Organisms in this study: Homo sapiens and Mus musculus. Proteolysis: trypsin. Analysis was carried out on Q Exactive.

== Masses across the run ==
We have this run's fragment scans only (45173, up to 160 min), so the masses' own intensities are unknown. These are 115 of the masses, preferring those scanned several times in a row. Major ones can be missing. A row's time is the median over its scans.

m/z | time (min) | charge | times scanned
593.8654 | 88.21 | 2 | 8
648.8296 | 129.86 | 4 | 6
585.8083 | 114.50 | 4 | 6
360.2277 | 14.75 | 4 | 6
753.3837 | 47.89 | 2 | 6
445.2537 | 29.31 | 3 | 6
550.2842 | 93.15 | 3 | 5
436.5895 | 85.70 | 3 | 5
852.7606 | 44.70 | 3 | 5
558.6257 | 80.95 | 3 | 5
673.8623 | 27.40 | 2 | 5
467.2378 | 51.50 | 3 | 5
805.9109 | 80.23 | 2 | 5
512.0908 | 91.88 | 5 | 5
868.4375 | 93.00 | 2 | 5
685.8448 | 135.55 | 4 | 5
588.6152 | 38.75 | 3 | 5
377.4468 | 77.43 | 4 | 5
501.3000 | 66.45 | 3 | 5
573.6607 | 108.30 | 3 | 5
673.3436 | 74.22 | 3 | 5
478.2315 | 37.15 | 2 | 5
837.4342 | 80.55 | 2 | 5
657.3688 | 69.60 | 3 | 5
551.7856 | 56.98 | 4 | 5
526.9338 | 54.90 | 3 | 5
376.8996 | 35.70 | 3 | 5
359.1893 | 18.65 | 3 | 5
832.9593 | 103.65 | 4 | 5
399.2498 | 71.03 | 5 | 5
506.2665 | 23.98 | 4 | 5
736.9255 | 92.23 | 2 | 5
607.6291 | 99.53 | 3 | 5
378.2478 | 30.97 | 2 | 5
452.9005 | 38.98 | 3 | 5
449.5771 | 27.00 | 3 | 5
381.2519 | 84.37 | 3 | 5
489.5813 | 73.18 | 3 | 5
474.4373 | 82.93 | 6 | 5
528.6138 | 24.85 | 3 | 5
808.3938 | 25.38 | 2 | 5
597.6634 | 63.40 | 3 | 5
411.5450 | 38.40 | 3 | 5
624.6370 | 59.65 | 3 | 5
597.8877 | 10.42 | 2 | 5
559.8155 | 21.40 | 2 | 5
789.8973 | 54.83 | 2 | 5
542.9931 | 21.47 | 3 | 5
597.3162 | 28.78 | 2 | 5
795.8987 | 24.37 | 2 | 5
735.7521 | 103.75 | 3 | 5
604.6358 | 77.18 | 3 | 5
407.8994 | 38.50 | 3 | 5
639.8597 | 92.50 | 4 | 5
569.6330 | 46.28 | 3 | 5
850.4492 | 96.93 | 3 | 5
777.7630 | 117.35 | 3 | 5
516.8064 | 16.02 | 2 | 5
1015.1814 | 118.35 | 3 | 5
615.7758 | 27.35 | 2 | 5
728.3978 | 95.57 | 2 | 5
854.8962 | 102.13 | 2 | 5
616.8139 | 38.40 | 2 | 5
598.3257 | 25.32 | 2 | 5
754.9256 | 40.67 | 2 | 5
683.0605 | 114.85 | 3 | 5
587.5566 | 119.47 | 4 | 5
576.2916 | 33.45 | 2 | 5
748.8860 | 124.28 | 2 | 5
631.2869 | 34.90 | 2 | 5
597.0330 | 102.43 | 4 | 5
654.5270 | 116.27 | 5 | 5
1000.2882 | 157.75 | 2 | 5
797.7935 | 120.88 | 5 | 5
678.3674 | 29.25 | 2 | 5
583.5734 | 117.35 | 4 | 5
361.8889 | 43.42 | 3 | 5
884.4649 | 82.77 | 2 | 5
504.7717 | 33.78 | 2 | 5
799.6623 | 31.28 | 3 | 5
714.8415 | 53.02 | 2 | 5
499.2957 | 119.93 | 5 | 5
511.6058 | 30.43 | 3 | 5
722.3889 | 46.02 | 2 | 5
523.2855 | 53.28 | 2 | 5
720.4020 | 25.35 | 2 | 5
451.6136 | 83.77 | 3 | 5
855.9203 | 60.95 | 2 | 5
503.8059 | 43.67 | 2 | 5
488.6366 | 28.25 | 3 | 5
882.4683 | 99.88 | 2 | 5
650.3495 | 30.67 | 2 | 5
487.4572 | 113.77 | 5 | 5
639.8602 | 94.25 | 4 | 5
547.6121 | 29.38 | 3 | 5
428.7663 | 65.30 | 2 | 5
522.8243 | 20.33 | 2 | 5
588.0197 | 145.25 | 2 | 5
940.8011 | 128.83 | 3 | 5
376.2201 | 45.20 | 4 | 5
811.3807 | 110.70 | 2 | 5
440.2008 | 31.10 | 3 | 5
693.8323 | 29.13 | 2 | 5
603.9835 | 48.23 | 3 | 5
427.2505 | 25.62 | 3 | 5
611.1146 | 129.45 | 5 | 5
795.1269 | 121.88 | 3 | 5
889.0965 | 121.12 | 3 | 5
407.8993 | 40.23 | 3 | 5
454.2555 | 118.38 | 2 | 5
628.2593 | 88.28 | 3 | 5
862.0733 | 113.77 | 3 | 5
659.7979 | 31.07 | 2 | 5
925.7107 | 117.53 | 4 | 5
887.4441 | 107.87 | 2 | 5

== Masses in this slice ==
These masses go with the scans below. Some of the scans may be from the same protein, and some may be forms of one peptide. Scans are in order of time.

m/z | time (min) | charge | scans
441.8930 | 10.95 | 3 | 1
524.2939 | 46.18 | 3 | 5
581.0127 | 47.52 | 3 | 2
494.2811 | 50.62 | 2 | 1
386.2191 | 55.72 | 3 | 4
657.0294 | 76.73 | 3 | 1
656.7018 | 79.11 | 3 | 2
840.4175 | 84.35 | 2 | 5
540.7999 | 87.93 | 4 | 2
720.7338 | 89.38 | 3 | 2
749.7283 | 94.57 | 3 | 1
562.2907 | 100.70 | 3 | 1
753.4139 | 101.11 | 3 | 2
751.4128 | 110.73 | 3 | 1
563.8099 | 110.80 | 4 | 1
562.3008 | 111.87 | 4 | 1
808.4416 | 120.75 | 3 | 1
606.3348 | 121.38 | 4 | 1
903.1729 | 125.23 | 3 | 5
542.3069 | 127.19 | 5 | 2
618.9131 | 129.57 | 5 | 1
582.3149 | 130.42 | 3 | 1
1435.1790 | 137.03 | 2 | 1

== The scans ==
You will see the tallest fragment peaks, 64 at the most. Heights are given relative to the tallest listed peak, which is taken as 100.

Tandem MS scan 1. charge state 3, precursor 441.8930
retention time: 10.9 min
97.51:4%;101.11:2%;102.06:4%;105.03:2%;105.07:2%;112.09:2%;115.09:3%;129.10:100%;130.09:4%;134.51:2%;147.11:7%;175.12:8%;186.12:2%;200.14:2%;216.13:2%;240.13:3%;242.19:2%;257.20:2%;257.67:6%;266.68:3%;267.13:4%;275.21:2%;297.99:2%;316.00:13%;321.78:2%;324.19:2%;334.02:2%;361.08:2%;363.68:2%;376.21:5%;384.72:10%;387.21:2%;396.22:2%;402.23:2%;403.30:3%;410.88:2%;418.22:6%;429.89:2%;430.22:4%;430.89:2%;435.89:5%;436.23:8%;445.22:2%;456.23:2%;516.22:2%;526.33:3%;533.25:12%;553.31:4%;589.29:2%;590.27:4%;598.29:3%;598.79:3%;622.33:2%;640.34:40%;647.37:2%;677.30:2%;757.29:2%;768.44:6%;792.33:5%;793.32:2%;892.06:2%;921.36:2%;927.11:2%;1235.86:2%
Top candidate: RFNDGSDEKKK
Probability: 0.99
Protein: ATP synthase F(1) complex subunit alpha, mitochondrial (ATP5F1A, P25705)
Matched peaks: y1-H2O at 129.10 | b4 at 533.25 | precursor-H2O+++ 13C at 436.23 | y1 at 147.11 | b3 at 418.22 | y4-H2O++ at 257.67 | b7 at 792.33 | precursor-H2O+++ at 435.89 | b4++ at 267.13 | y1-NH3 at 130.09 | Imm-E at 102.06 | b5 at 590.27 | y3 at 403.30 | y4++ at 266.68 | b8 at 921.36 | b10++ at 589.29 | Imm-R-NH3 at 112.09 | y5++ at 324.19 | b4-NH3 at 516.22 | y5 at 647.37 | y2-H2O at 257.20 | y7-H2O++ at 387.21 | Imm-K at 101.11 | b6 at 677.30 | y2 at 275.21 | y8-NH3++ at 445.22 | y7++ at 396.22

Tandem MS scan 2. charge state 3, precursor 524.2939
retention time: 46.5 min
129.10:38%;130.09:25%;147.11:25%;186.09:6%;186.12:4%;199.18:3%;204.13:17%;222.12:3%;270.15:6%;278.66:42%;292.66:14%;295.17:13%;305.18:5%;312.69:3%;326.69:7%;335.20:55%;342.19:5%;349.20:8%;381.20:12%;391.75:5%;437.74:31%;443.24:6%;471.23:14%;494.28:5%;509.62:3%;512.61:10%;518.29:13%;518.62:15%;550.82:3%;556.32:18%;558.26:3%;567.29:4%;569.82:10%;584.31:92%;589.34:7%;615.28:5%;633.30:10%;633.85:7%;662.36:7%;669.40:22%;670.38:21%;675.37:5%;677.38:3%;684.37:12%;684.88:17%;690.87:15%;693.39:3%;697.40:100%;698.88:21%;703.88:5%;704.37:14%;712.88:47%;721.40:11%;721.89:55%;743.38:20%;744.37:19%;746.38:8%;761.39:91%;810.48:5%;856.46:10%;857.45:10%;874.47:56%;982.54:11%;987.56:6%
Top candidate: GQRELIIGDRQTGK
Probability: 0.99
Protein: ATP synthase F(1) complex subunit alpha, mitochondrial (ATP5F1A, P25705)
Matched peaks: b6 at 697.40 | b5 at 584.31 | y7 at 761.39 | y8 at 874.47 | b13++ at 712.88 | y1-H2O at 129.10 | y8++ at 437.74 | y1 at 147.11 | y1-NH3 at 130.09 | a6 at 669.40 | y7-H2O at 743.38 | y7-NH3 at 744.37 | a5 at 556.32 | y2 at 204.13 | y12-NH3++ at 684.88 | precursor-NH3+++ at 518.62 | b5++ at 292.66 | b4 at 471.23 | y6 at 704.37 | y5++ at 295.17 | precursor-H2O+++ at 518.29 | y7++ at 381.20 | b12++ at 684.37 | b9 at 982.54 | y8-NH3 at 857.45 | b10++ at 569.82 | y8-H2O at 856.46 | b6++ at 349.20 | y5 at 589.34 | b11++ at 633.85 | a4 at 443.24 | y9 at 987.56 | b2 at 186.09 | b3 at 342.19 | b12-H2O++ at 675.37 | y9++ at 494.28 | b7 at 810.48 | b13-H2O++ at 703.88 | y3 at 305.18 | y2-H2O at 186.12 | b5-NH3 at 567.29 | y12++ at 693.39 | y10++ at 550.82

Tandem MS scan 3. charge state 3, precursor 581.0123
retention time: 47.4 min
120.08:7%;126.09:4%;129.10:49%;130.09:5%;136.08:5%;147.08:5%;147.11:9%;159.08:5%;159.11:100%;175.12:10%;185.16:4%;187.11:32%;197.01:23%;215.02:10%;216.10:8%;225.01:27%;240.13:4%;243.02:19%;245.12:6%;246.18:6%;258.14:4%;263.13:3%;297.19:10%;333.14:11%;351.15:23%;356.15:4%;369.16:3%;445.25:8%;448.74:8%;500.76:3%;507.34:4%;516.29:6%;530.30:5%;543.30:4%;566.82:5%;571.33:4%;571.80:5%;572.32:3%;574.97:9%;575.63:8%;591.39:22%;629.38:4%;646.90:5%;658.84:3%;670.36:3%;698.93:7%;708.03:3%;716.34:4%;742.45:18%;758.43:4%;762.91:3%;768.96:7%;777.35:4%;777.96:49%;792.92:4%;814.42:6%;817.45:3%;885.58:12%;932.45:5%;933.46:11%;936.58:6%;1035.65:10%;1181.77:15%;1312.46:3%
Top candidate: SVASSQPAKPTKVTLVK
Probability: 0.99
Protein: Tight junction protein 1 (TJP1, Q07157)
Matched peaks: a2 at 159.11 | y1-H2O at 129.10 | y15++ at 777.96 | b2 at 187.11 | y11++ at 591.39 | y14++ at 742.45 | y11 at 1181.77 | y8 at 885.58 | int(PAK) at 297.19 | y1 at 147.11 | int(SQ) at 216.10 | y15-H2O++ at 768.96 | y13++ at 698.93 | y2 at 246.18 | y1-NH3 at 130.09 | y12-NH3++ at 646.90 | int(AS) at 159.08 | y9++ at 507.34 | b3 at 258.14 | b3-H2O at 240.13

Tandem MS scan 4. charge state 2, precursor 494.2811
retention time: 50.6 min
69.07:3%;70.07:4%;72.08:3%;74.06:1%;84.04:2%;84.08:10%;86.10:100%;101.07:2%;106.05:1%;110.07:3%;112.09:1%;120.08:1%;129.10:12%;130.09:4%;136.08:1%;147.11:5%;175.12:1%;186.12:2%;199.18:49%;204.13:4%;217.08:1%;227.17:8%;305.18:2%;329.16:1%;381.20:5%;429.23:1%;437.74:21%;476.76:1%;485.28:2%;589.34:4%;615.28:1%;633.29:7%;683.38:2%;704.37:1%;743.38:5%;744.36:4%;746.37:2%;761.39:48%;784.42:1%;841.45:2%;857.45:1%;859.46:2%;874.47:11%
Relative to scan 2, this peptide measures about 583.31 Da lighter. Recurring here: scan 2's y2, y3, y5, y6, y7, y7++, y8 and y8++. Shifted by that mass: that scan's b7 to 227.17 (b2 here).
Top candidate: IIGDRQTGK
Probability: 0.99
Protein: ATP synthase F(1) complex subunit alpha, mitochondrial (ATP5F1A, P25705)
Matched peaks: Imm-L/I at 86.10 | a2 at 199.18 | y7 at 761.39 | y8++ at 437.74 | y1-H2O at 129.10 | y8 at 874.47 | Imm-K-NH3 at 84.08 | b2 at 227.17 | y1 at 147.11 | y7++ at 381.20 | y7-H2O at 743.38 | y7-NH3 at 744.36 | y2 at 204.13 | y1-NH3 at 130.09 | y5 at 589.34 | Imm-Q at 101.07 | b8 at 841.45 | Imm-Q-NH3 at 84.04 | precursor-H2O++ at 485.28 | y2-H2O at 186.12 | y3 at 305.18 | b6 at 683.38 | y6 at 704.37 | Imm-T at 74.06 | b7 at 784.42 | y8-NH3 at 857.45 | int(GDR) at 329.16 | y8-NH3++ at 429.23 | Imm-R-NH3 at 112.09

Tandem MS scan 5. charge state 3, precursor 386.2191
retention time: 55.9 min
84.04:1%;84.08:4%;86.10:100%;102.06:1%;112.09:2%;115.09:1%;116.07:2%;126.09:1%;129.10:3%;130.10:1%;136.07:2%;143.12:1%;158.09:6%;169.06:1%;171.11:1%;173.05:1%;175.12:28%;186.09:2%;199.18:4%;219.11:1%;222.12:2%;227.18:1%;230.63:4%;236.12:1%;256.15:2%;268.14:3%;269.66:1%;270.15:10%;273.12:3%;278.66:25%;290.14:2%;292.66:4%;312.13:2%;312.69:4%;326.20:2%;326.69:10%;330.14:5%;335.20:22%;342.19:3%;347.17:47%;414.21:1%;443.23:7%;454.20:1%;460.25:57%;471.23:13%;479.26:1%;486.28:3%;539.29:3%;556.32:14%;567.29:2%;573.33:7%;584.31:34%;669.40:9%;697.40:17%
Compared with scan 2, the neutral mass is about 414.22 Da lighter. Recurring here: that scan's b2, b3, b4, b5, b5++ and b6. Shifted by that mass, divided by the ion's charge: scan 2's y5 to 175.12 (y1 here), y6 to 290.14 (y2 here), y7 to 347.17 (y3 here), y8 to 460.25 (y4 here), y8++ to 230.63 (y4++ here).
Top candidate: GQRELIIGDR
Probability: 0.99
Protein: ATP synthase F(1) complex subunit alpha, mitochondrial (ATP5F1A, P25705)
Matched peaks: Imm-L/I at 86.10 | y4 at 460.25 | y3 at 347.17 | b5 at 584.31 | y1 at 175.12 | b6 at 697.40 | a5 at 556.32 | b4 at 471.23 | a6 at 669.40 | y5 at 573.33 | a2 at 158.09 | y3-NH3 at 330.14 | b5++ at 292.66 | y4++ at 230.63 | int(LI-CO) at 199.18 | y2-NH3 at 273.12 | b3 at 342.19 | y8++ at 486.28 | Imm-R-NH3 at 112.09 | y2 at 290.14 | b2 at 186.09 | b5-NH3 at 567.29 | int(IG-CO) at 143.12 | b4-NH3 at 454.20 | int(LI) at 227.18 | int(QRE) at 414.21 | b4++ at 236.12 | Imm-E-H2O at 84.04 | int(IG) at 171.11 | int(GD) at 173.05 | Imm-E at 102.06 | b2-NH3 at 169.06

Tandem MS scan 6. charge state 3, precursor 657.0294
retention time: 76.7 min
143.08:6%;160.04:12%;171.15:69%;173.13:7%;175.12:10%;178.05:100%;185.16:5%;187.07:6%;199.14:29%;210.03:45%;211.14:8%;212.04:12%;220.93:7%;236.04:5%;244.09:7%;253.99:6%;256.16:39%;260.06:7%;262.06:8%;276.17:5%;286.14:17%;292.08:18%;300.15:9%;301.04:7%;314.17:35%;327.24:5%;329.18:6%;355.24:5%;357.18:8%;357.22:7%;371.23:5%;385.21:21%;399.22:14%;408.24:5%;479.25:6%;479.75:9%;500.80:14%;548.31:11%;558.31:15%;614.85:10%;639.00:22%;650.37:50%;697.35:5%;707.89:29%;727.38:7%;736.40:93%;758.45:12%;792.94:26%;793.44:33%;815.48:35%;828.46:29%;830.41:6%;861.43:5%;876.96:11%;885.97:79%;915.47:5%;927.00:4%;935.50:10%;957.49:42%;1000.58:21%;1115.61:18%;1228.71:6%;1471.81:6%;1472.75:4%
Top candidate: VVDALGN(deam)AIDGKGPIGSKTR
Probability: 0.99
Protein: ATP synthase F(1) complex subunit alpha, mitochondrial (ATP5F1A, P25705)
Matched peaks: y15++ at 736.40 | y18++ at 885.97 | a2 at 171.15 | y13++ at 650.37 | b3 at 314.17 | y8 at 815.48 | y16++ 13C at 793.44 | b2 at 199.14 | y17++ at 828.46 | y14++ at 707.89 | y16++ at 792.94 | y10 at 1000.58 | b4 at 385.21 | y11 at 1115.61 | int(VDA) at 286.14 | y11++ at 558.31 | y10++ at 500.80 | int(VDAL) at 399.22 | y7 at 758.45 | y5 at 548.31 | y18-H2O++ at 876.96 | y19++ at 935.50 | y1 at 175.12 | y12++ at 614.85 | int(DAL) at 300.15 | int(PI) at 211.14 | int(DALG) at 357.18 | int(GN(deam)A) at 244.09 | a4 at 357.22 | y15-H2O++ at 727.38 | int(DA) at 187.07 | y12 at 1228.71 | y2 at 276.17 | y8++ at 408.24

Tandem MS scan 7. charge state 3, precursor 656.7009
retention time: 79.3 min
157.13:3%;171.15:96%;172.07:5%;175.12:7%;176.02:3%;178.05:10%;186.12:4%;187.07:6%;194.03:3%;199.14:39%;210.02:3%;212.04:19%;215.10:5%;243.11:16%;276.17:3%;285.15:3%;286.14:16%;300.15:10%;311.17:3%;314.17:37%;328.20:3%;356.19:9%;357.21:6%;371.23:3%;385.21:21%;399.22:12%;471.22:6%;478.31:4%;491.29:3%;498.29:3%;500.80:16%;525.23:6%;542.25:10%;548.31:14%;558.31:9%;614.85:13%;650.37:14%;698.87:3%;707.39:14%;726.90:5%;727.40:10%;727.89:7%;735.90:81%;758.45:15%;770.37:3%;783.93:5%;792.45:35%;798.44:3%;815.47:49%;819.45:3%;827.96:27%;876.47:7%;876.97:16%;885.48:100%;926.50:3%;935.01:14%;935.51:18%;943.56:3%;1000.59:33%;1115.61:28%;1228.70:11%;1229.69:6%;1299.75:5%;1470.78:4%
Relative to scan 6, the neutral mass is about 0.99 Da lighter. The peaks in common include that scan's y8, y10, y10++, y11, y11++, y12, y12++ and y13++. Shifted by that mass, divided by the ion's charge: that scan's y14++ to 707.39, y15++ to 735.90, y16++ to 792.45, y17++ to 827.96, y18++ to 885.48.
Top candidate: VVDALGNAIDGKGPIGSKTR
Probability: 0.99
Protein: ATP synthase F(1) complex subunit alpha, mitochondrial (ATP5F1A, P25705)
Matched peaks: y18++ at 885.48 | a2 at 171.15 | y15++ at 735.90 | y8 at 815.47 | b2 at 199.14 | b3 at 314.17 | y16++ at 792.45 | y10 at 1000.59 | y11 at 1115.61 | y17++ at 827.96 | b4 at 385.21 | y19++ 13C at 935.51 | y10++ at 500.80 | y18-NH3++ at 876.97 | int(VDA) at 286.14 | int(GNA) at 243.11 | y7 at 758.45 | y5 at 548.31 | y13++ at 650.37 | y14++ at 707.39 | y19++ at 935.01 | y12++ at 614.85 | int(VDAL) at 399.22 | y12 at 1228.70 | y15-NH3++ at 727.40 | int(DAL) at 300.15 | y11++ at 558.31 | int(ALGN) at 356.19 | y1 at 175.12 | y18-H2O++ at 876.47 | int(DA) at 187.07 | a4 at 357.21 | y15-H2O++ at 726.90 | int(VD) at 215.10 | int(GN) at 172.07 | y16-NH3++ at 783.93 | int(GK) at 186.12 | y8-NH3 at 798.44 | y2 at 276.17 | y9 at 943.56 | y19-NH3++ at 926.50 | b5 at 498.29 | y4 at 491.29 | y14-NH3++ at 698.87 | int(LGN) at 285.15 | y17-NH3++ at 819.45

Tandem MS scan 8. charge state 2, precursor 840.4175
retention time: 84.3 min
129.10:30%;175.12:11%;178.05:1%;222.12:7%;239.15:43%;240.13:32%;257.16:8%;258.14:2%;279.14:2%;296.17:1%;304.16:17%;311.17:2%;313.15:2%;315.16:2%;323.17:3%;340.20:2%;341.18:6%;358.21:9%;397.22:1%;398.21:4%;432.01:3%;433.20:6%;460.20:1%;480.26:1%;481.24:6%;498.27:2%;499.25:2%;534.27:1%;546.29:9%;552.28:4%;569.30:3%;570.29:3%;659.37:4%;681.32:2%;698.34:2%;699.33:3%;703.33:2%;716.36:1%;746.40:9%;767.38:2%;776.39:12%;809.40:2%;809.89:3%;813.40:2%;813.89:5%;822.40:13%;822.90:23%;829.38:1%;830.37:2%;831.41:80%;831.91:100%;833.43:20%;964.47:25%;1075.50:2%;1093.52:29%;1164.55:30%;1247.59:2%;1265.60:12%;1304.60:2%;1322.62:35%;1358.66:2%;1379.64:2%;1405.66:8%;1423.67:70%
Top candidate: QKTGTAEMSSILEER
Probability: 0.99
Protein: ATP synthase F(1) complex subunit alpha, mitochondrial (ATP5F1A, P25705)
Matched peaks: precursor-NH3++ at 831.91 | precursor-H2O++ at 831.41 | y13 at 1423.67 | b2-H2O at 239.15 | y12 at 1322.62 | b2-NH3 at 240.13 | y10 at 1164.55 | y9 at 1093.52 | y8 at 964.47 | y7 at 833.43 | y2 at 304.16 | y11 at 1265.60 | y14++ at 776.39 | y1 at 175.12 | b3 at 358.21 | y4 at 546.29 | y6 at 746.40 | b2 at 257.16 | y13-H2O at 1405.66 | y3 at 433.20 | b3-NH3 at 341.18 | b4-NH3 at 398.21 | y5 at 659.37 | b7-NH3 at 699.33 | b6-NH3 at 570.29 | b6-H2O at 569.30 | b7-H2O at 698.34 | b3-H2O at 340.20 | y12-H2O at 1304.60 | b5-H2O at 498.27 | b5-NH3 at 499.25 | b13-H2O at 1358.66 | b8-NH3 at 830.37 | y13-H2O++ at 703.33 | y14-H2O++ at 767.38 | y9-H2O at 1075.50 | y11-H2O at 1247.59 | b4-H2O at 397.22 | b7 at 716.36 | b8-H2O at 829.38

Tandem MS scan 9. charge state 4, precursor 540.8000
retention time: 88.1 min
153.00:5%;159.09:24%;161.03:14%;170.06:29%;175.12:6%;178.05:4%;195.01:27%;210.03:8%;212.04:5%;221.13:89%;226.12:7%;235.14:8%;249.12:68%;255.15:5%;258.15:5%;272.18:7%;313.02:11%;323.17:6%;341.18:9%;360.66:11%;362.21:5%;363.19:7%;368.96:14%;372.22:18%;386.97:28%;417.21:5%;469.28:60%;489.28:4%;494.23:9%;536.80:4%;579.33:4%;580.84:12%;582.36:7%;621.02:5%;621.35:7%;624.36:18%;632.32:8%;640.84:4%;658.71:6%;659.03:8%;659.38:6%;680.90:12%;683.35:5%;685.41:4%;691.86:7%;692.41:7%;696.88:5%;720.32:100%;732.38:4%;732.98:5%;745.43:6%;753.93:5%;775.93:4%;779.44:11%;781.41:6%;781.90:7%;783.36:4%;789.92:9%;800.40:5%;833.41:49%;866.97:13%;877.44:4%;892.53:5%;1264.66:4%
Top candidate: WLKDQELSPREPVLPPQK
Probability: 0.99
Protein: NADH dehydrogenase [ubiquinone] 1 beta subcomplex subunit 6 (NDUFB6, O95139)
Matched peaks: y4 at 469.28 | Imm-W at 159.09 | y3 at 372.22 | y11++ at 624.36 | y15++ at 866.97 | y10++ at 580.84 | y12++ at 680.90 | b13++ at 789.92 | y4++ at 235.14 | int(PREPVL) at 692.41 | b13-NH3++ 13C at 781.90 | a2 at 272.18 | b11++ at 691.86 | y16+++ 13C at 621.35 | y5 at 582.36 | y17+++ at 658.71 | int(PPQ) at 323.17 | b13-NH3++ at 781.41 | y13++ at 745.43 | y16+++ at 621.02 | b11-NH3++ at 683.35 | b6 at 800.40 | y2-NH3 at 258.15 | int(PREPV) at 579.33 | b6-NH3 at 783.36

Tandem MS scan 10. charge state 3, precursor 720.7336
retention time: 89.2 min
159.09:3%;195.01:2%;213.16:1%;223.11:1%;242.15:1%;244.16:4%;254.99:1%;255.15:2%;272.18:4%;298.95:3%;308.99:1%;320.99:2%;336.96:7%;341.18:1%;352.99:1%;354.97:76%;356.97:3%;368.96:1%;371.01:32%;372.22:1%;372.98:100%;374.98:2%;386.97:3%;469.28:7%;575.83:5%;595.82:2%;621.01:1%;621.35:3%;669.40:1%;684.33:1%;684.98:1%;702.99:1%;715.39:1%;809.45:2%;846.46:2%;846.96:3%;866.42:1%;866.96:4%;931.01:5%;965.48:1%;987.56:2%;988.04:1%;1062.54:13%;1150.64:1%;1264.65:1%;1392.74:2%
Same neutral mass as scan 9, at another charge. Recurring here: that scan's y3, y4, y15++ and y16+++.
Top candidate: WLKDQELSPREPVLPPQK
Probability: 0.90
Protein: NADH dehydrogenase [ubiquinone] 1 beta subcomplex subunit 6 (NDUFB6, O95139)
Matched peaks: y4 at 469.28 | y16++ at 931.01 | a2 at 272.18 | y15++ at 866.96 | b14++ 13C at 846.96 | Imm-W at 159.09 | b14++ at 846.46 | y17++ at 987.56 | y14++ at 809.45 | y16+++ at 621.01 | y3 at 372.22

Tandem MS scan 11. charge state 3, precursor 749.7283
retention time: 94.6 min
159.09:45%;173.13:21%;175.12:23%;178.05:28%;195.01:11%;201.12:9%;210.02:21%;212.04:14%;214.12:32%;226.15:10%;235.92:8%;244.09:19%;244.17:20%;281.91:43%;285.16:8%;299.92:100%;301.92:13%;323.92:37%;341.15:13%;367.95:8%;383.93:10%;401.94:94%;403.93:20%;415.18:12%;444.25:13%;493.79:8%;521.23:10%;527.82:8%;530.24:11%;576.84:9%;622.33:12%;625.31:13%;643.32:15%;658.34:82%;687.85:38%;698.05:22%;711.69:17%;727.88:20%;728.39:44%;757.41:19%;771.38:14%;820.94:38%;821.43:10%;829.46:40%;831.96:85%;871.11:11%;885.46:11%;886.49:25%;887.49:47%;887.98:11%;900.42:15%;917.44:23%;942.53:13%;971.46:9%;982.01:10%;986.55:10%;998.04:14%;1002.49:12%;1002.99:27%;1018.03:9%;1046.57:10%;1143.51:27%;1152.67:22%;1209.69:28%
Top candidate: VNAGDQPGADLGPLITPQAKER
Probability: 0.90
Protein: Methylmalonate-semialdehyde/malonate-semialdehyde dehydrogenase [acylating], mitochondrial (ALDH6A1, Q02252)
Matched peaks: y16++ at 831.96 | y6 at 728.39 | y7 at 829.46 | b2 at 214.12 | y11 at 1209.69 | y1 at 175.12 | y10 at 1152.67 | int(AGD) at 244.09 | int(DQP) at 341.15 | y8 at 942.53 | y19++ at 982.01 | y10++ at 576.84 | b3 at 285.16

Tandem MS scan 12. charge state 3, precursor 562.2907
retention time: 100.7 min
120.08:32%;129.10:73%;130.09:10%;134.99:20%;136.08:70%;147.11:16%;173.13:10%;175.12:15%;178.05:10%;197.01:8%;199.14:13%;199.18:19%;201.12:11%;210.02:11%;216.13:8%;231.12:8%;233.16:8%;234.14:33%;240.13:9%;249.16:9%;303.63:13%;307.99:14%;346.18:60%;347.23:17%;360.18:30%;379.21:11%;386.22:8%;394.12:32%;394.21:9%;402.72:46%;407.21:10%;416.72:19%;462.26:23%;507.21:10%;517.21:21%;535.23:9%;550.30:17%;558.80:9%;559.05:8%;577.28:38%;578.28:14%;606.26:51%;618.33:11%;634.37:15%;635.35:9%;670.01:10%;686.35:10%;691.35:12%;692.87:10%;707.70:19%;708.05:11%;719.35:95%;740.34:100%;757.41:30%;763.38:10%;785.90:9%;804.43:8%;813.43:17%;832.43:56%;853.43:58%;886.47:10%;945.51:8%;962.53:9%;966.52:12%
Top candidate: DN(-nh3)GKHALIIYDDLSK
Probability: 0.70
Protein: ATP synthase F(1) complex subunit alpha, mitochondrial (ATP5F1A, P25705), if the peptide is right
Matched peaks: y6 at 740.34 | b7 at 719.35 | y1-H2O at 129.10 | Imm-Y at 136.08 | y7 at 853.43 | b8 at 832.43 | b6 at 606.26 | y5 at 577.28 | y2 at 234.14 | int(YDD) at 394.12 | b7++ at 360.18 | y4 at 462.26 | b5-H2O at 517.21 | b8++ at 416.72 | y3 at 347.23 | y1 at 147.11 | b6++ at 303.63 | a7 at 691.35 | y8 at 966.52 | int(LS) at 201.12 | int(LS-CO) at 173.13 | int(IYDD) at 507.21 | y1-NH3 at 130.09 | b5 at 535.23 | a8 at 804.43 | b9 at 945.51 | y2-H2O at 216.13

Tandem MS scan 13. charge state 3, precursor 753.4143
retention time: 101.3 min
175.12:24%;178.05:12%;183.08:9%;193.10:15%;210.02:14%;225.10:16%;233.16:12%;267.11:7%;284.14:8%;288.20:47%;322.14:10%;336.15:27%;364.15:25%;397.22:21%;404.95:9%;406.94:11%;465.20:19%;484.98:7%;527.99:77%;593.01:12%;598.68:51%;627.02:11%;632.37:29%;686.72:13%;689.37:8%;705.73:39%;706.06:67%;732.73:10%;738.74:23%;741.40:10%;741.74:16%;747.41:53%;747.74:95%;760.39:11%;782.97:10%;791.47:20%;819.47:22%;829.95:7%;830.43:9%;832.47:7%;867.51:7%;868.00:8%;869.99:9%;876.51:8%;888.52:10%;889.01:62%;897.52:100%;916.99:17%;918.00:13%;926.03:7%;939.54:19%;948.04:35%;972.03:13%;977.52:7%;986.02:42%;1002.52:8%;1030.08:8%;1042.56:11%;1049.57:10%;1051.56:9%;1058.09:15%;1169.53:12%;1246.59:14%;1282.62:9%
Top candidate: (ac)-TGYTPDEKLRLQQLRELR
Probability: 0.90
Protein: NADH dehydrogenase [ubiquinone] 1 beta subcomplex subunit 6 (NDUFB6, O95139)
Matched peaks: y14++ at 897.52 | precursor-NH3+++ at 747.74 | y17+++ 13C at 706.06 | y14-NH3++ at 889.01 | precursor-H2O+++ at 747.41 | y2 at 288.20 | b16++ at 986.02 | y17+++ at 705.73 | y15++ at 948.04 | y15+++ at 632.37 | a3 at 336.15 | b3 at 364.15 | y1 at 175.12 | y12++ at 791.47 | y15-NH3++ at 939.54 | b4 at 465.20 | y17++ at 1058.09 | y16+++ at 686.72 | b17++ at 1042.56 | int(GYT) at 322.14 | y12-NH3++ at 782.97 | y17-NH3++ at 1049.57 | y14-H2O++ at 888.52 | b2-H2O at 183.08 | b16-NH3++ at 977.52

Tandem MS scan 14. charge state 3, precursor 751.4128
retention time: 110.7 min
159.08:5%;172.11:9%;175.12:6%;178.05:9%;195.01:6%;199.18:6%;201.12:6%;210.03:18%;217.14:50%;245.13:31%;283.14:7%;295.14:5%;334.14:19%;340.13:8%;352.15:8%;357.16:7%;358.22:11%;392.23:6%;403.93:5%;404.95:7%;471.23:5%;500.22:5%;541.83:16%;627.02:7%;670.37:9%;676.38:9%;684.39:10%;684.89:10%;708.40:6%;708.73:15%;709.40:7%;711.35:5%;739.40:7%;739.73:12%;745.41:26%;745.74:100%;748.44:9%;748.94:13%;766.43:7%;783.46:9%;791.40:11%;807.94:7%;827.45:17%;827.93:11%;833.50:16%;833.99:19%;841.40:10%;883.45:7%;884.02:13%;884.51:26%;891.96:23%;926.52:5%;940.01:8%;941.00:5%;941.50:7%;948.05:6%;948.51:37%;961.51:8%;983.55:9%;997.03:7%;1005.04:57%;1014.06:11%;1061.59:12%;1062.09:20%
Top candidate: EPMQTGIKAVDSLVPIGRGQR
Probability: 0.45
Other possibilities: EPMQTGLKAVDSLVPIGRGQR, 0.45
Mass alone cannot separate the I and L versions.
Protein: ATP synthase F(1) complex subunit alpha, mitochondrial (ATP5F1A, P25705)
Matched peaks, assuming the first: precursor-NH3+++ at 745.74 | y19-NH3++ at 1005.04 | precursor-H2O+++ at 745.41 | y20++ at 1062.09 | y16++ at 833.50 | y10++ at 541.83 | y20+++ 13C at 708.73 | y14++ 13C at 748.94 | y13++ 13C at 684.89 | y13++ at 684.39 | y14++ at 748.44 | y7 at 783.46 | b3-H2O at 340.13 | int(PMQ) at 357.16 | y7-NH3 at 766.43 | y18++ at 948.05 | y20+++ at 708.40 | y7++ at 392.23 | y1 at 175.12

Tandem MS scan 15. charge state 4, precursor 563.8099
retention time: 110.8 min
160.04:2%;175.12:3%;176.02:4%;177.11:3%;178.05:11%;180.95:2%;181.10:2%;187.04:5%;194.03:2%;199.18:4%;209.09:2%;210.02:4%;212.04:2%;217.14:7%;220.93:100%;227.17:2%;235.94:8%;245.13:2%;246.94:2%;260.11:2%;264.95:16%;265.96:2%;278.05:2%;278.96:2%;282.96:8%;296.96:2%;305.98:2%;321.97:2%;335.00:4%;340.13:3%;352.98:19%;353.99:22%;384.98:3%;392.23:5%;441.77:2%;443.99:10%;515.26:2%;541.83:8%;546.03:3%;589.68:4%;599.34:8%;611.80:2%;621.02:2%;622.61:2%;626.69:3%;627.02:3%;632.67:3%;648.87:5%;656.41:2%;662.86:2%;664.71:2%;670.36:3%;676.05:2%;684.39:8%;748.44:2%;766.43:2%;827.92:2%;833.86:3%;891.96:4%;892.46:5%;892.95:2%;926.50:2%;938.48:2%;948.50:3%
Top candidate: EPMQTGIKAVDSLVPIGRGQR
Probability: 0.50
Other possibilities: EPMQTGLKAVDSLVPIGRGQR, 0.50
Mass alone cannot separate the I and L versions.
Protein: ATP synthase F(1) complex subunit alpha, mitochondrial (ATP5F1A, P25705)
Matched peaks, assuming the first: y11++ at 599.34 | y13++ at 684.39 | y10++ at 541.83 | y7++ at 392.23 | y12++ at 648.87 | y17+++ at 589.68 | y1 at 175.12 | b3-H2O at 340.13 | y14++ at 748.44 | b2-H2O at 209.09 | y19+++ at 676.05 | b9-H2O at 938.48 | y8++ at 441.77 | y7-NH3 at 766.43

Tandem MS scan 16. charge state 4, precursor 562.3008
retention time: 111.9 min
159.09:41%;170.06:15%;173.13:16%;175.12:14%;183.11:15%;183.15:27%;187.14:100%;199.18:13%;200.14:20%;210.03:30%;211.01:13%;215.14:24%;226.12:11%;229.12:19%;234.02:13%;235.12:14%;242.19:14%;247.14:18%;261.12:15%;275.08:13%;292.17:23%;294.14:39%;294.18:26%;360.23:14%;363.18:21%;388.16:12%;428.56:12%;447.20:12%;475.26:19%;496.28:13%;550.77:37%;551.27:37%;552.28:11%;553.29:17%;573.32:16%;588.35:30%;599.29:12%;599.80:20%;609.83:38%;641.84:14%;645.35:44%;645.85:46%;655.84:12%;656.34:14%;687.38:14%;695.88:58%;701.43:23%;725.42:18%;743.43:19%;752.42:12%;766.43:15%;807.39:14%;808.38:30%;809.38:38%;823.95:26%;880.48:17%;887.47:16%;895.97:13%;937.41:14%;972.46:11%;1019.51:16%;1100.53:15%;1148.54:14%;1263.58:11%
Top candidate: VC(cam)NLIDSGTKEGASILLDGRK
Probability: 0.90
Protein: Methylmalonate-semialdehyde/malonate-semialdehyde dehydrogenase [acylating], mitochondrial (ALDH6A1, Q02252)
Matched peaks: y4+++ at 159.09 | y5 at 588.35 | y16++ at 823.95 | y6 at 701.43 | y4 at 475.26 | y17++ at 880.48 | y15++ at 766.43 | y3 at 360.23

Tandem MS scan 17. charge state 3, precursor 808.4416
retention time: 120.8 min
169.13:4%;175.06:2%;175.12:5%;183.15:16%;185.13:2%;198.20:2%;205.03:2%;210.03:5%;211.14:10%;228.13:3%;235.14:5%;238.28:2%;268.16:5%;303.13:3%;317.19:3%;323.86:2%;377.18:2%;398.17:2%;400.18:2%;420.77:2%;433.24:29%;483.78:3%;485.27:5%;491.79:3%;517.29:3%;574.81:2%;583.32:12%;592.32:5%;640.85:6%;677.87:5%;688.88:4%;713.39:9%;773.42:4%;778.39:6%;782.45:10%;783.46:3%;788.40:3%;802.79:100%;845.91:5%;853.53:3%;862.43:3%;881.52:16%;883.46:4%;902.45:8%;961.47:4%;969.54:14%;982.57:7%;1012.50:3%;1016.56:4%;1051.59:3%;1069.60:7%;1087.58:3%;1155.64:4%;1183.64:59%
Top candidate: EGDIVKRTGAIVDVPVGEELLGR at M+1
Probability: 0.30
Protein: ATP synthase F(1) complex subunit alpha, mitochondrial (ATP5F1A, P25705), if the peptide is right
Matched peaks: y11 at 1183.64 | y9 at 969.54 | y11-H2O++ at 583.32 | y11++ at 592.32 | y1 at 175.12 | b13++ at 677.87 | y9++ at 485.27 | y7 at 773.42 | b21-NH3++ at 1087.58 | y10-NH3 at 1051.59

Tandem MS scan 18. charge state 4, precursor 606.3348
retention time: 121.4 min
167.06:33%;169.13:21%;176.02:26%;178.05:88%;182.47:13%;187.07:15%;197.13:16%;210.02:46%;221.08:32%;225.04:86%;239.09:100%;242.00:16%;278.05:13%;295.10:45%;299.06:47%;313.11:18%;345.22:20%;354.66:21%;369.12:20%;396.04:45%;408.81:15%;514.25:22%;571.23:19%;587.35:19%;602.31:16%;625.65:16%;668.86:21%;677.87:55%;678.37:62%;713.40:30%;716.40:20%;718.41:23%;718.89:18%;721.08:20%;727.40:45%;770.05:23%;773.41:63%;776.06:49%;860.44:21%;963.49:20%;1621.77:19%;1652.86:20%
Top candidate: EGDIVKRTGAIVDVPVGEELLGR
Probability: 0.90
Protein: ATP synthase F(1) complex subunit alpha, mitochondrial (ATP5F1A, P25705)
Matched peaks: y7 at 773.41 | b13++ 13C at 678.37 | b13++ at 677.87 | b14++ at 727.40 | b5 at 514.25 | b13-H2O++ at 668.86 | y3 at 345.22 | y5 at 587.35 | b14-NH3++ at 718.89 | b2 at 187.07

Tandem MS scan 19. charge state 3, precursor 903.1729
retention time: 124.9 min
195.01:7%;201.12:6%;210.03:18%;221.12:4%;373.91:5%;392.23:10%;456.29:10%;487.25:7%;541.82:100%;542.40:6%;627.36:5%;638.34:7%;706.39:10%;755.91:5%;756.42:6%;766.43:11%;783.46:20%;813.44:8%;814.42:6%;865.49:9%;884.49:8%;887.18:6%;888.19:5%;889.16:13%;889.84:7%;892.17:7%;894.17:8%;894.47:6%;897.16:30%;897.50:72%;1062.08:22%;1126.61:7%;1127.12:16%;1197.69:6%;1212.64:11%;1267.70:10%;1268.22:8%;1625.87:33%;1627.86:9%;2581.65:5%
Top candidate: ISVREPMQTGIKAVDSLVPIGRGQR
Probability: 0.90
Protein: ATP synthase F(1) complex subunit alpha, mitochondrial (ATP5F1A, P25705)
Matched peaks: y10++ at 541.82 | precursor-NH3+++ at 897.50 | b15 at 1625.87 | precursor-H2O+++ at 897.16 | y20++ at 1062.08 | y7 at 783.46 | y21++ 13C at 1127.12 | b11 at 1212.64 | y7-NH3 at 766.43 | y7++ at 392.23 | b13++ at 706.39 | b4 at 456.29 | y8-NH3 at 865.49 | b7 at 813.44 | y21++ at 1126.61 | b2 at 201.12 | y11 at 1197.69 | b14++ at 755.91

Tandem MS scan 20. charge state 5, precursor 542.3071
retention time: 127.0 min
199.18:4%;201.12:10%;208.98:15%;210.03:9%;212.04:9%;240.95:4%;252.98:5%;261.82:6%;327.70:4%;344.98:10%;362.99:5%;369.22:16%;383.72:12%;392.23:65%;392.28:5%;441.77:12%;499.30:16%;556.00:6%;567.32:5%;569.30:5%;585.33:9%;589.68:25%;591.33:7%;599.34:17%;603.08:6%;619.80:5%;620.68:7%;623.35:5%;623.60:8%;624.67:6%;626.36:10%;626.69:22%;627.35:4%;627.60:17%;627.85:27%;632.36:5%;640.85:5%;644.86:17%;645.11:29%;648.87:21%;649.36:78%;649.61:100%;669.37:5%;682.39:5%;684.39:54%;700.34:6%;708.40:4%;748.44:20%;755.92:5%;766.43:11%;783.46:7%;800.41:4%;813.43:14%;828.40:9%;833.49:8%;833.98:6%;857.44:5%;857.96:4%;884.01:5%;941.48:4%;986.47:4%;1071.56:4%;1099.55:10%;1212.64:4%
The same neutral mass as scan 19, in a different charge state, but 2 min later. Shared peaks include scan 19's b2, b7, b11, b14++, y7 and y7++.
Top candidate: ISVREPMQTGIKAVDSLVPIGRGQR
Probability: 0.99
Protein: ATP synthase F(1) complex subunit alpha, mitochondrial (ATP5F1A, P25705)
Matched peaks: y7++ at 392.23 | y13++ at 684.39 | y17+++ at 589.68 | y12++ at 648.87 | y14++ at 748.44 | y11++ at 599.34 | y14+++ at 499.30 | b7 at 813.43 | y8++ at 441.77 | y7-NH3++ at 383.72 | y7-NH3 at 766.43 | b2 at 201.12 | b10 at 1099.55 | b5 at 585.33 | y16++ at 833.49 | y7 at 783.46 | y16+++ at 556.00 | y7+++ at 261.82 | y17++ at 884.01 | b6 at 682.39 | b5-H2O at 567.32 | y18+++ at 632.36 | b14++ at 755.92 | y6-NH3 at 669.37 | b11 at 1212.64 | b8 at 941.48 | y20+++ at 708.40 | a10 at 1071.56

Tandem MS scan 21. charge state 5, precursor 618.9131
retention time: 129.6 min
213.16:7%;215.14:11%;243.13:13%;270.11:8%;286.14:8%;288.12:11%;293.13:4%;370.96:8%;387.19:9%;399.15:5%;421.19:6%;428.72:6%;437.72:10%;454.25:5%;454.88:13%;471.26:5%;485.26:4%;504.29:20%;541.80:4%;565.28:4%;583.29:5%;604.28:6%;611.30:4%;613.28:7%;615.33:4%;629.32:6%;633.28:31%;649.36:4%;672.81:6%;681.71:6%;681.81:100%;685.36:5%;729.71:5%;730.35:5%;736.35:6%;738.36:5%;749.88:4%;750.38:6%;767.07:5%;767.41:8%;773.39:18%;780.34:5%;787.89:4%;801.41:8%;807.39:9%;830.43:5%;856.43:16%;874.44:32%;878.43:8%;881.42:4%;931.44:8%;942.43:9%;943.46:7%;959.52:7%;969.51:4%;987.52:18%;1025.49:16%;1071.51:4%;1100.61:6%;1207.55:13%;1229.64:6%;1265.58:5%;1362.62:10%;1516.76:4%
Top candidate: SRIFPGDTILETGEVIPPMKEFPDQHH
Probability: 0.99
Protein: NADH dehydrogenase [ubiquinone] 1 beta subcomplex subunit 6 (NDUFB6, O95139)
Matched peaks: y11++ at 681.81 | b8 at 874.44 | b4 at 504.29 | b9 at 987.52 | b7 at 773.39 | b8-H2O at 856.43 | y11+++ at 454.88 | int(LE) at 243.13 | int(ETG) at 288.12 | int(TI) at 215.14 | y11 at 1362.62 | b8++ at 437.72 | int(GDTI) at 387.19 | int(GEV) at 286.14 | y16++ at 931.44 | int(PGD) at 270.11 | a9 at 959.52 | y11-H2O++ at 672.81 | b10 at 1100.61 | b11 at 1229.64 | y3 at 421.19 | b14-H2O++ 13C at 750.38 | b8-H2O++ at 428.72 | y10 at 1265.58 | y12++ at 738.36 | y6 at 780.34 | b13-H2O++ at 685.36 | int(PPMKEF) at 730.35 | int(PPMK) at 454.25 | int(PPMKE) at 583.29 | b9-H2O++ at 485.26 | b11++ at 615.33 | b14-H2O++ at 749.88 | y2 at 293.13 | b14 at 1516.76 | b10-H2O++ at 541.80 | b9-H2O at 969.51 | y13++ at 787.89
Another precursor seems to contribute: IVFAAGNFWGR (2+), giving b2 at 213.16 | y6 at 736.35 | y7 at 807.39 | y8 at 878.43 | y9 at 1025.49

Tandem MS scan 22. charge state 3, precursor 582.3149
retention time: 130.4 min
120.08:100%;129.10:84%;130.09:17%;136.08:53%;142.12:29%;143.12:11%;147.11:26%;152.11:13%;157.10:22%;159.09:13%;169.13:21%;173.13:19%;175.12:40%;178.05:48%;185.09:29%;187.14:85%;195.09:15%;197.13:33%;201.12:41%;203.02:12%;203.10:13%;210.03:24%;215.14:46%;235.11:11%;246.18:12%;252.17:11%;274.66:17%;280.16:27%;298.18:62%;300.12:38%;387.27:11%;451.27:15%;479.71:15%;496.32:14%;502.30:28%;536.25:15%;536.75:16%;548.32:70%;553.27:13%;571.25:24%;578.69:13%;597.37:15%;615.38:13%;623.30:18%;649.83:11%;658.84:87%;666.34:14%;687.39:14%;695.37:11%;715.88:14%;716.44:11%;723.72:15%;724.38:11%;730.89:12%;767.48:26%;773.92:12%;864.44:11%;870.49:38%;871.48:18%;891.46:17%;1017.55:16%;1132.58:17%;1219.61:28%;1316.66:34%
Top candidate: LTTLPSDFCGLTHLVK
Probability: 0.99
Protein: Leucine-rich repeat-containing protein 59 (LRRC59, Q96AG4)
Matched peaks: Imm-F at 120.08 | y12++ at 658.84 | a2 at 187.14 | y1-H2O at 129.10 | b3-H2O at 298.18 | b2 at 215.14 | y8 at 870.49 | int(PSD) at 300.12 | y12 at 1316.66 | b2-H2O at 197.13 | y11 at 1219.61 | y1 at 147.11 | y7 at 767.48 | y10 at 1132.58 | y1-NH3 at 130.09 | y9 at 1017.55 | int(THLV) at 451.27 | y5 at 597.37 | y4 at 496.32 | y2 at 246.18 | y12-H2O++ at 649.83

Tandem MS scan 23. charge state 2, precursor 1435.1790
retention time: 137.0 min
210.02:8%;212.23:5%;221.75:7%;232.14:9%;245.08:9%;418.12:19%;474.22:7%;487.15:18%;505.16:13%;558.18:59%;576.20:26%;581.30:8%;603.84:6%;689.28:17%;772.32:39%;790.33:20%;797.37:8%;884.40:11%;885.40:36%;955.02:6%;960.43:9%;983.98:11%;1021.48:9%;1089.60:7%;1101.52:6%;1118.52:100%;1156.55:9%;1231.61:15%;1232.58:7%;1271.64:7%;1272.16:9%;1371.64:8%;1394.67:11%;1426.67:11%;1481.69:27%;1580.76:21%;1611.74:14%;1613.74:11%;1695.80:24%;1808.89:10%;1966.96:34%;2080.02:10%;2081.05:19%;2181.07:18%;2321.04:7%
Top candidate: (ac)-MDESALTLGTIDVSYLPHSSEYSVGR
Probability: 0.99
Protein: Glycerol-3-phosphate acyltransferase 1, mitochondrial (GPAM, Q9HCL2)
Matched peaks: y10 at 1118.52 | b5-H2O at 558.18 | b7-H2O at 772.32 | b8-H2O at 885.40 | y18 at 1966.96 | y13 at 1481.69 | b5 at 576.20 | y15 at 1695.80 | y14 at 1580.76 | b7 at 790.33 | b3 at 418.12 | b4-H2O at 487.15 | y20 at 2181.07 | b6 at 689.28 | y11 at 1231.61 | b4 at 505.16 | y12 at 1394.67 | y8 at 884.40 | y18++ at 983.98 | precursor-NH3++ at 1426.67 | y16 at 1808.89 | y19 at 2080.02 | y9 at 1021.48 | y2 at 232.14 | b11-H2O at 1156.55 | b9 at 960.43 | int(DE) at 245.08 | y5 at 581.30 | y7 at 797.37

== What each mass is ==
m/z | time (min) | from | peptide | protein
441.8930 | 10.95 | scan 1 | RFNDGSDEKKK | ATP5F1A
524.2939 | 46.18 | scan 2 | GQRELIIGDRQTGK | ATP5F1A
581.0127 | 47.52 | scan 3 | SVASSQPAKPTKVTLVK | TJP1
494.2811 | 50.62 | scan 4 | IIGDRQTGK | ATP5F1A
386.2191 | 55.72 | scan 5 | GQRELIIGDR | ATP5F1A
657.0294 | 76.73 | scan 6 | VVDALGN(deam)AIDGKGPIGSKTR | ATP5F1A
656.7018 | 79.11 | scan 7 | VVDALGNAIDGKGPIGSKTR | ATP5F1A
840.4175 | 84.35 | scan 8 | QKTGTAEMSSILEER | ATP5F1A
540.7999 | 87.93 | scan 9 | WLKDQELSPREPVLPPQK | NDUFB6
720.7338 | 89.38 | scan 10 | WLKDQELSPREPVLPPQK | NDUFB6
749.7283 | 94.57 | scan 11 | VNAGDQPGADLGPLITPQAKER | ALDH6A1
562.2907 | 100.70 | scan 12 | DN(-nh3)GKHALIIYDDLSK (uncertain) | ATP5F1A, if the peptide is right
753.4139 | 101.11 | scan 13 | (ac)-TGYTPDEKLRLQQLRELR | NDUFB6
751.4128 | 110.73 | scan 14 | EPMQTGIKAVDSLVPIGRGQR (I or L uncertain) | ATP5F1A
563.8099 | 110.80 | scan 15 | EPMQTGIKAVDSLVPIGRGQR (I or L uncertain) | ATP5F1A
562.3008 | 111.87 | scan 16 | VC(cam)NLIDSGTKEGASILLDGRK | ALDH6A1
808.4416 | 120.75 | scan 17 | EGDIVKRTGAIVDVPVGEELLGR at M+1 (only a guess) | ATP5F1A, if the peptide is right
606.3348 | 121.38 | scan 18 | EGDIVKRTGAIVDVPVGEELLGR | ATP5F1A
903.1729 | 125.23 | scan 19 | ISVREPMQTGIKAVDSLVPIGRGQR | ATP5F1A
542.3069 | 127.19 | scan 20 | ISVREPMQTGIKAVDSLVPIGRGQR | ATP5F1A
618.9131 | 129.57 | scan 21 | SRIFPGDTILETGEVIPPMKEFPDQHH | NDUFB6
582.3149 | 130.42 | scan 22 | LTTLPSDFCGLTHLVK | LRRC59
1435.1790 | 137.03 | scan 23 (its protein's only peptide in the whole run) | (ac)-MDESALTLGTIDVSYLPHSSEYSVGR | GPAM (rests on one peptide)

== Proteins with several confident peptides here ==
- Scans 1, 2, 4, 5, 6, 7, 8, 14, 15, 18, 19 and 20: 9 peptides of ATP synthase F(1) complex subunit alpha, mitochondrial (ATP5F1A, P25705). These scans cover residues 44-58, 127-169, 183-218 and 231-241 of its 553 residues. Scans 12 and 17 may belong here too.
- Scans 9, 10, 13 and 21: 3 peptides of NADH dehydrogenase [ubiquinone] 1 beta subcomplex subunit 6 (NDUFB6, O95139). These scans cover residues 2-19, 22-39 and 102-128 of its 128 residues.
- Scans 11 and 16: 2 peptides of Methylmalonate-semialdehyde/malonate-semialdehyde dehydrogenase [acylating], mitochondrial (ALDH6A1, Q02252). These scans cover residues 345-387 of its 535 residues.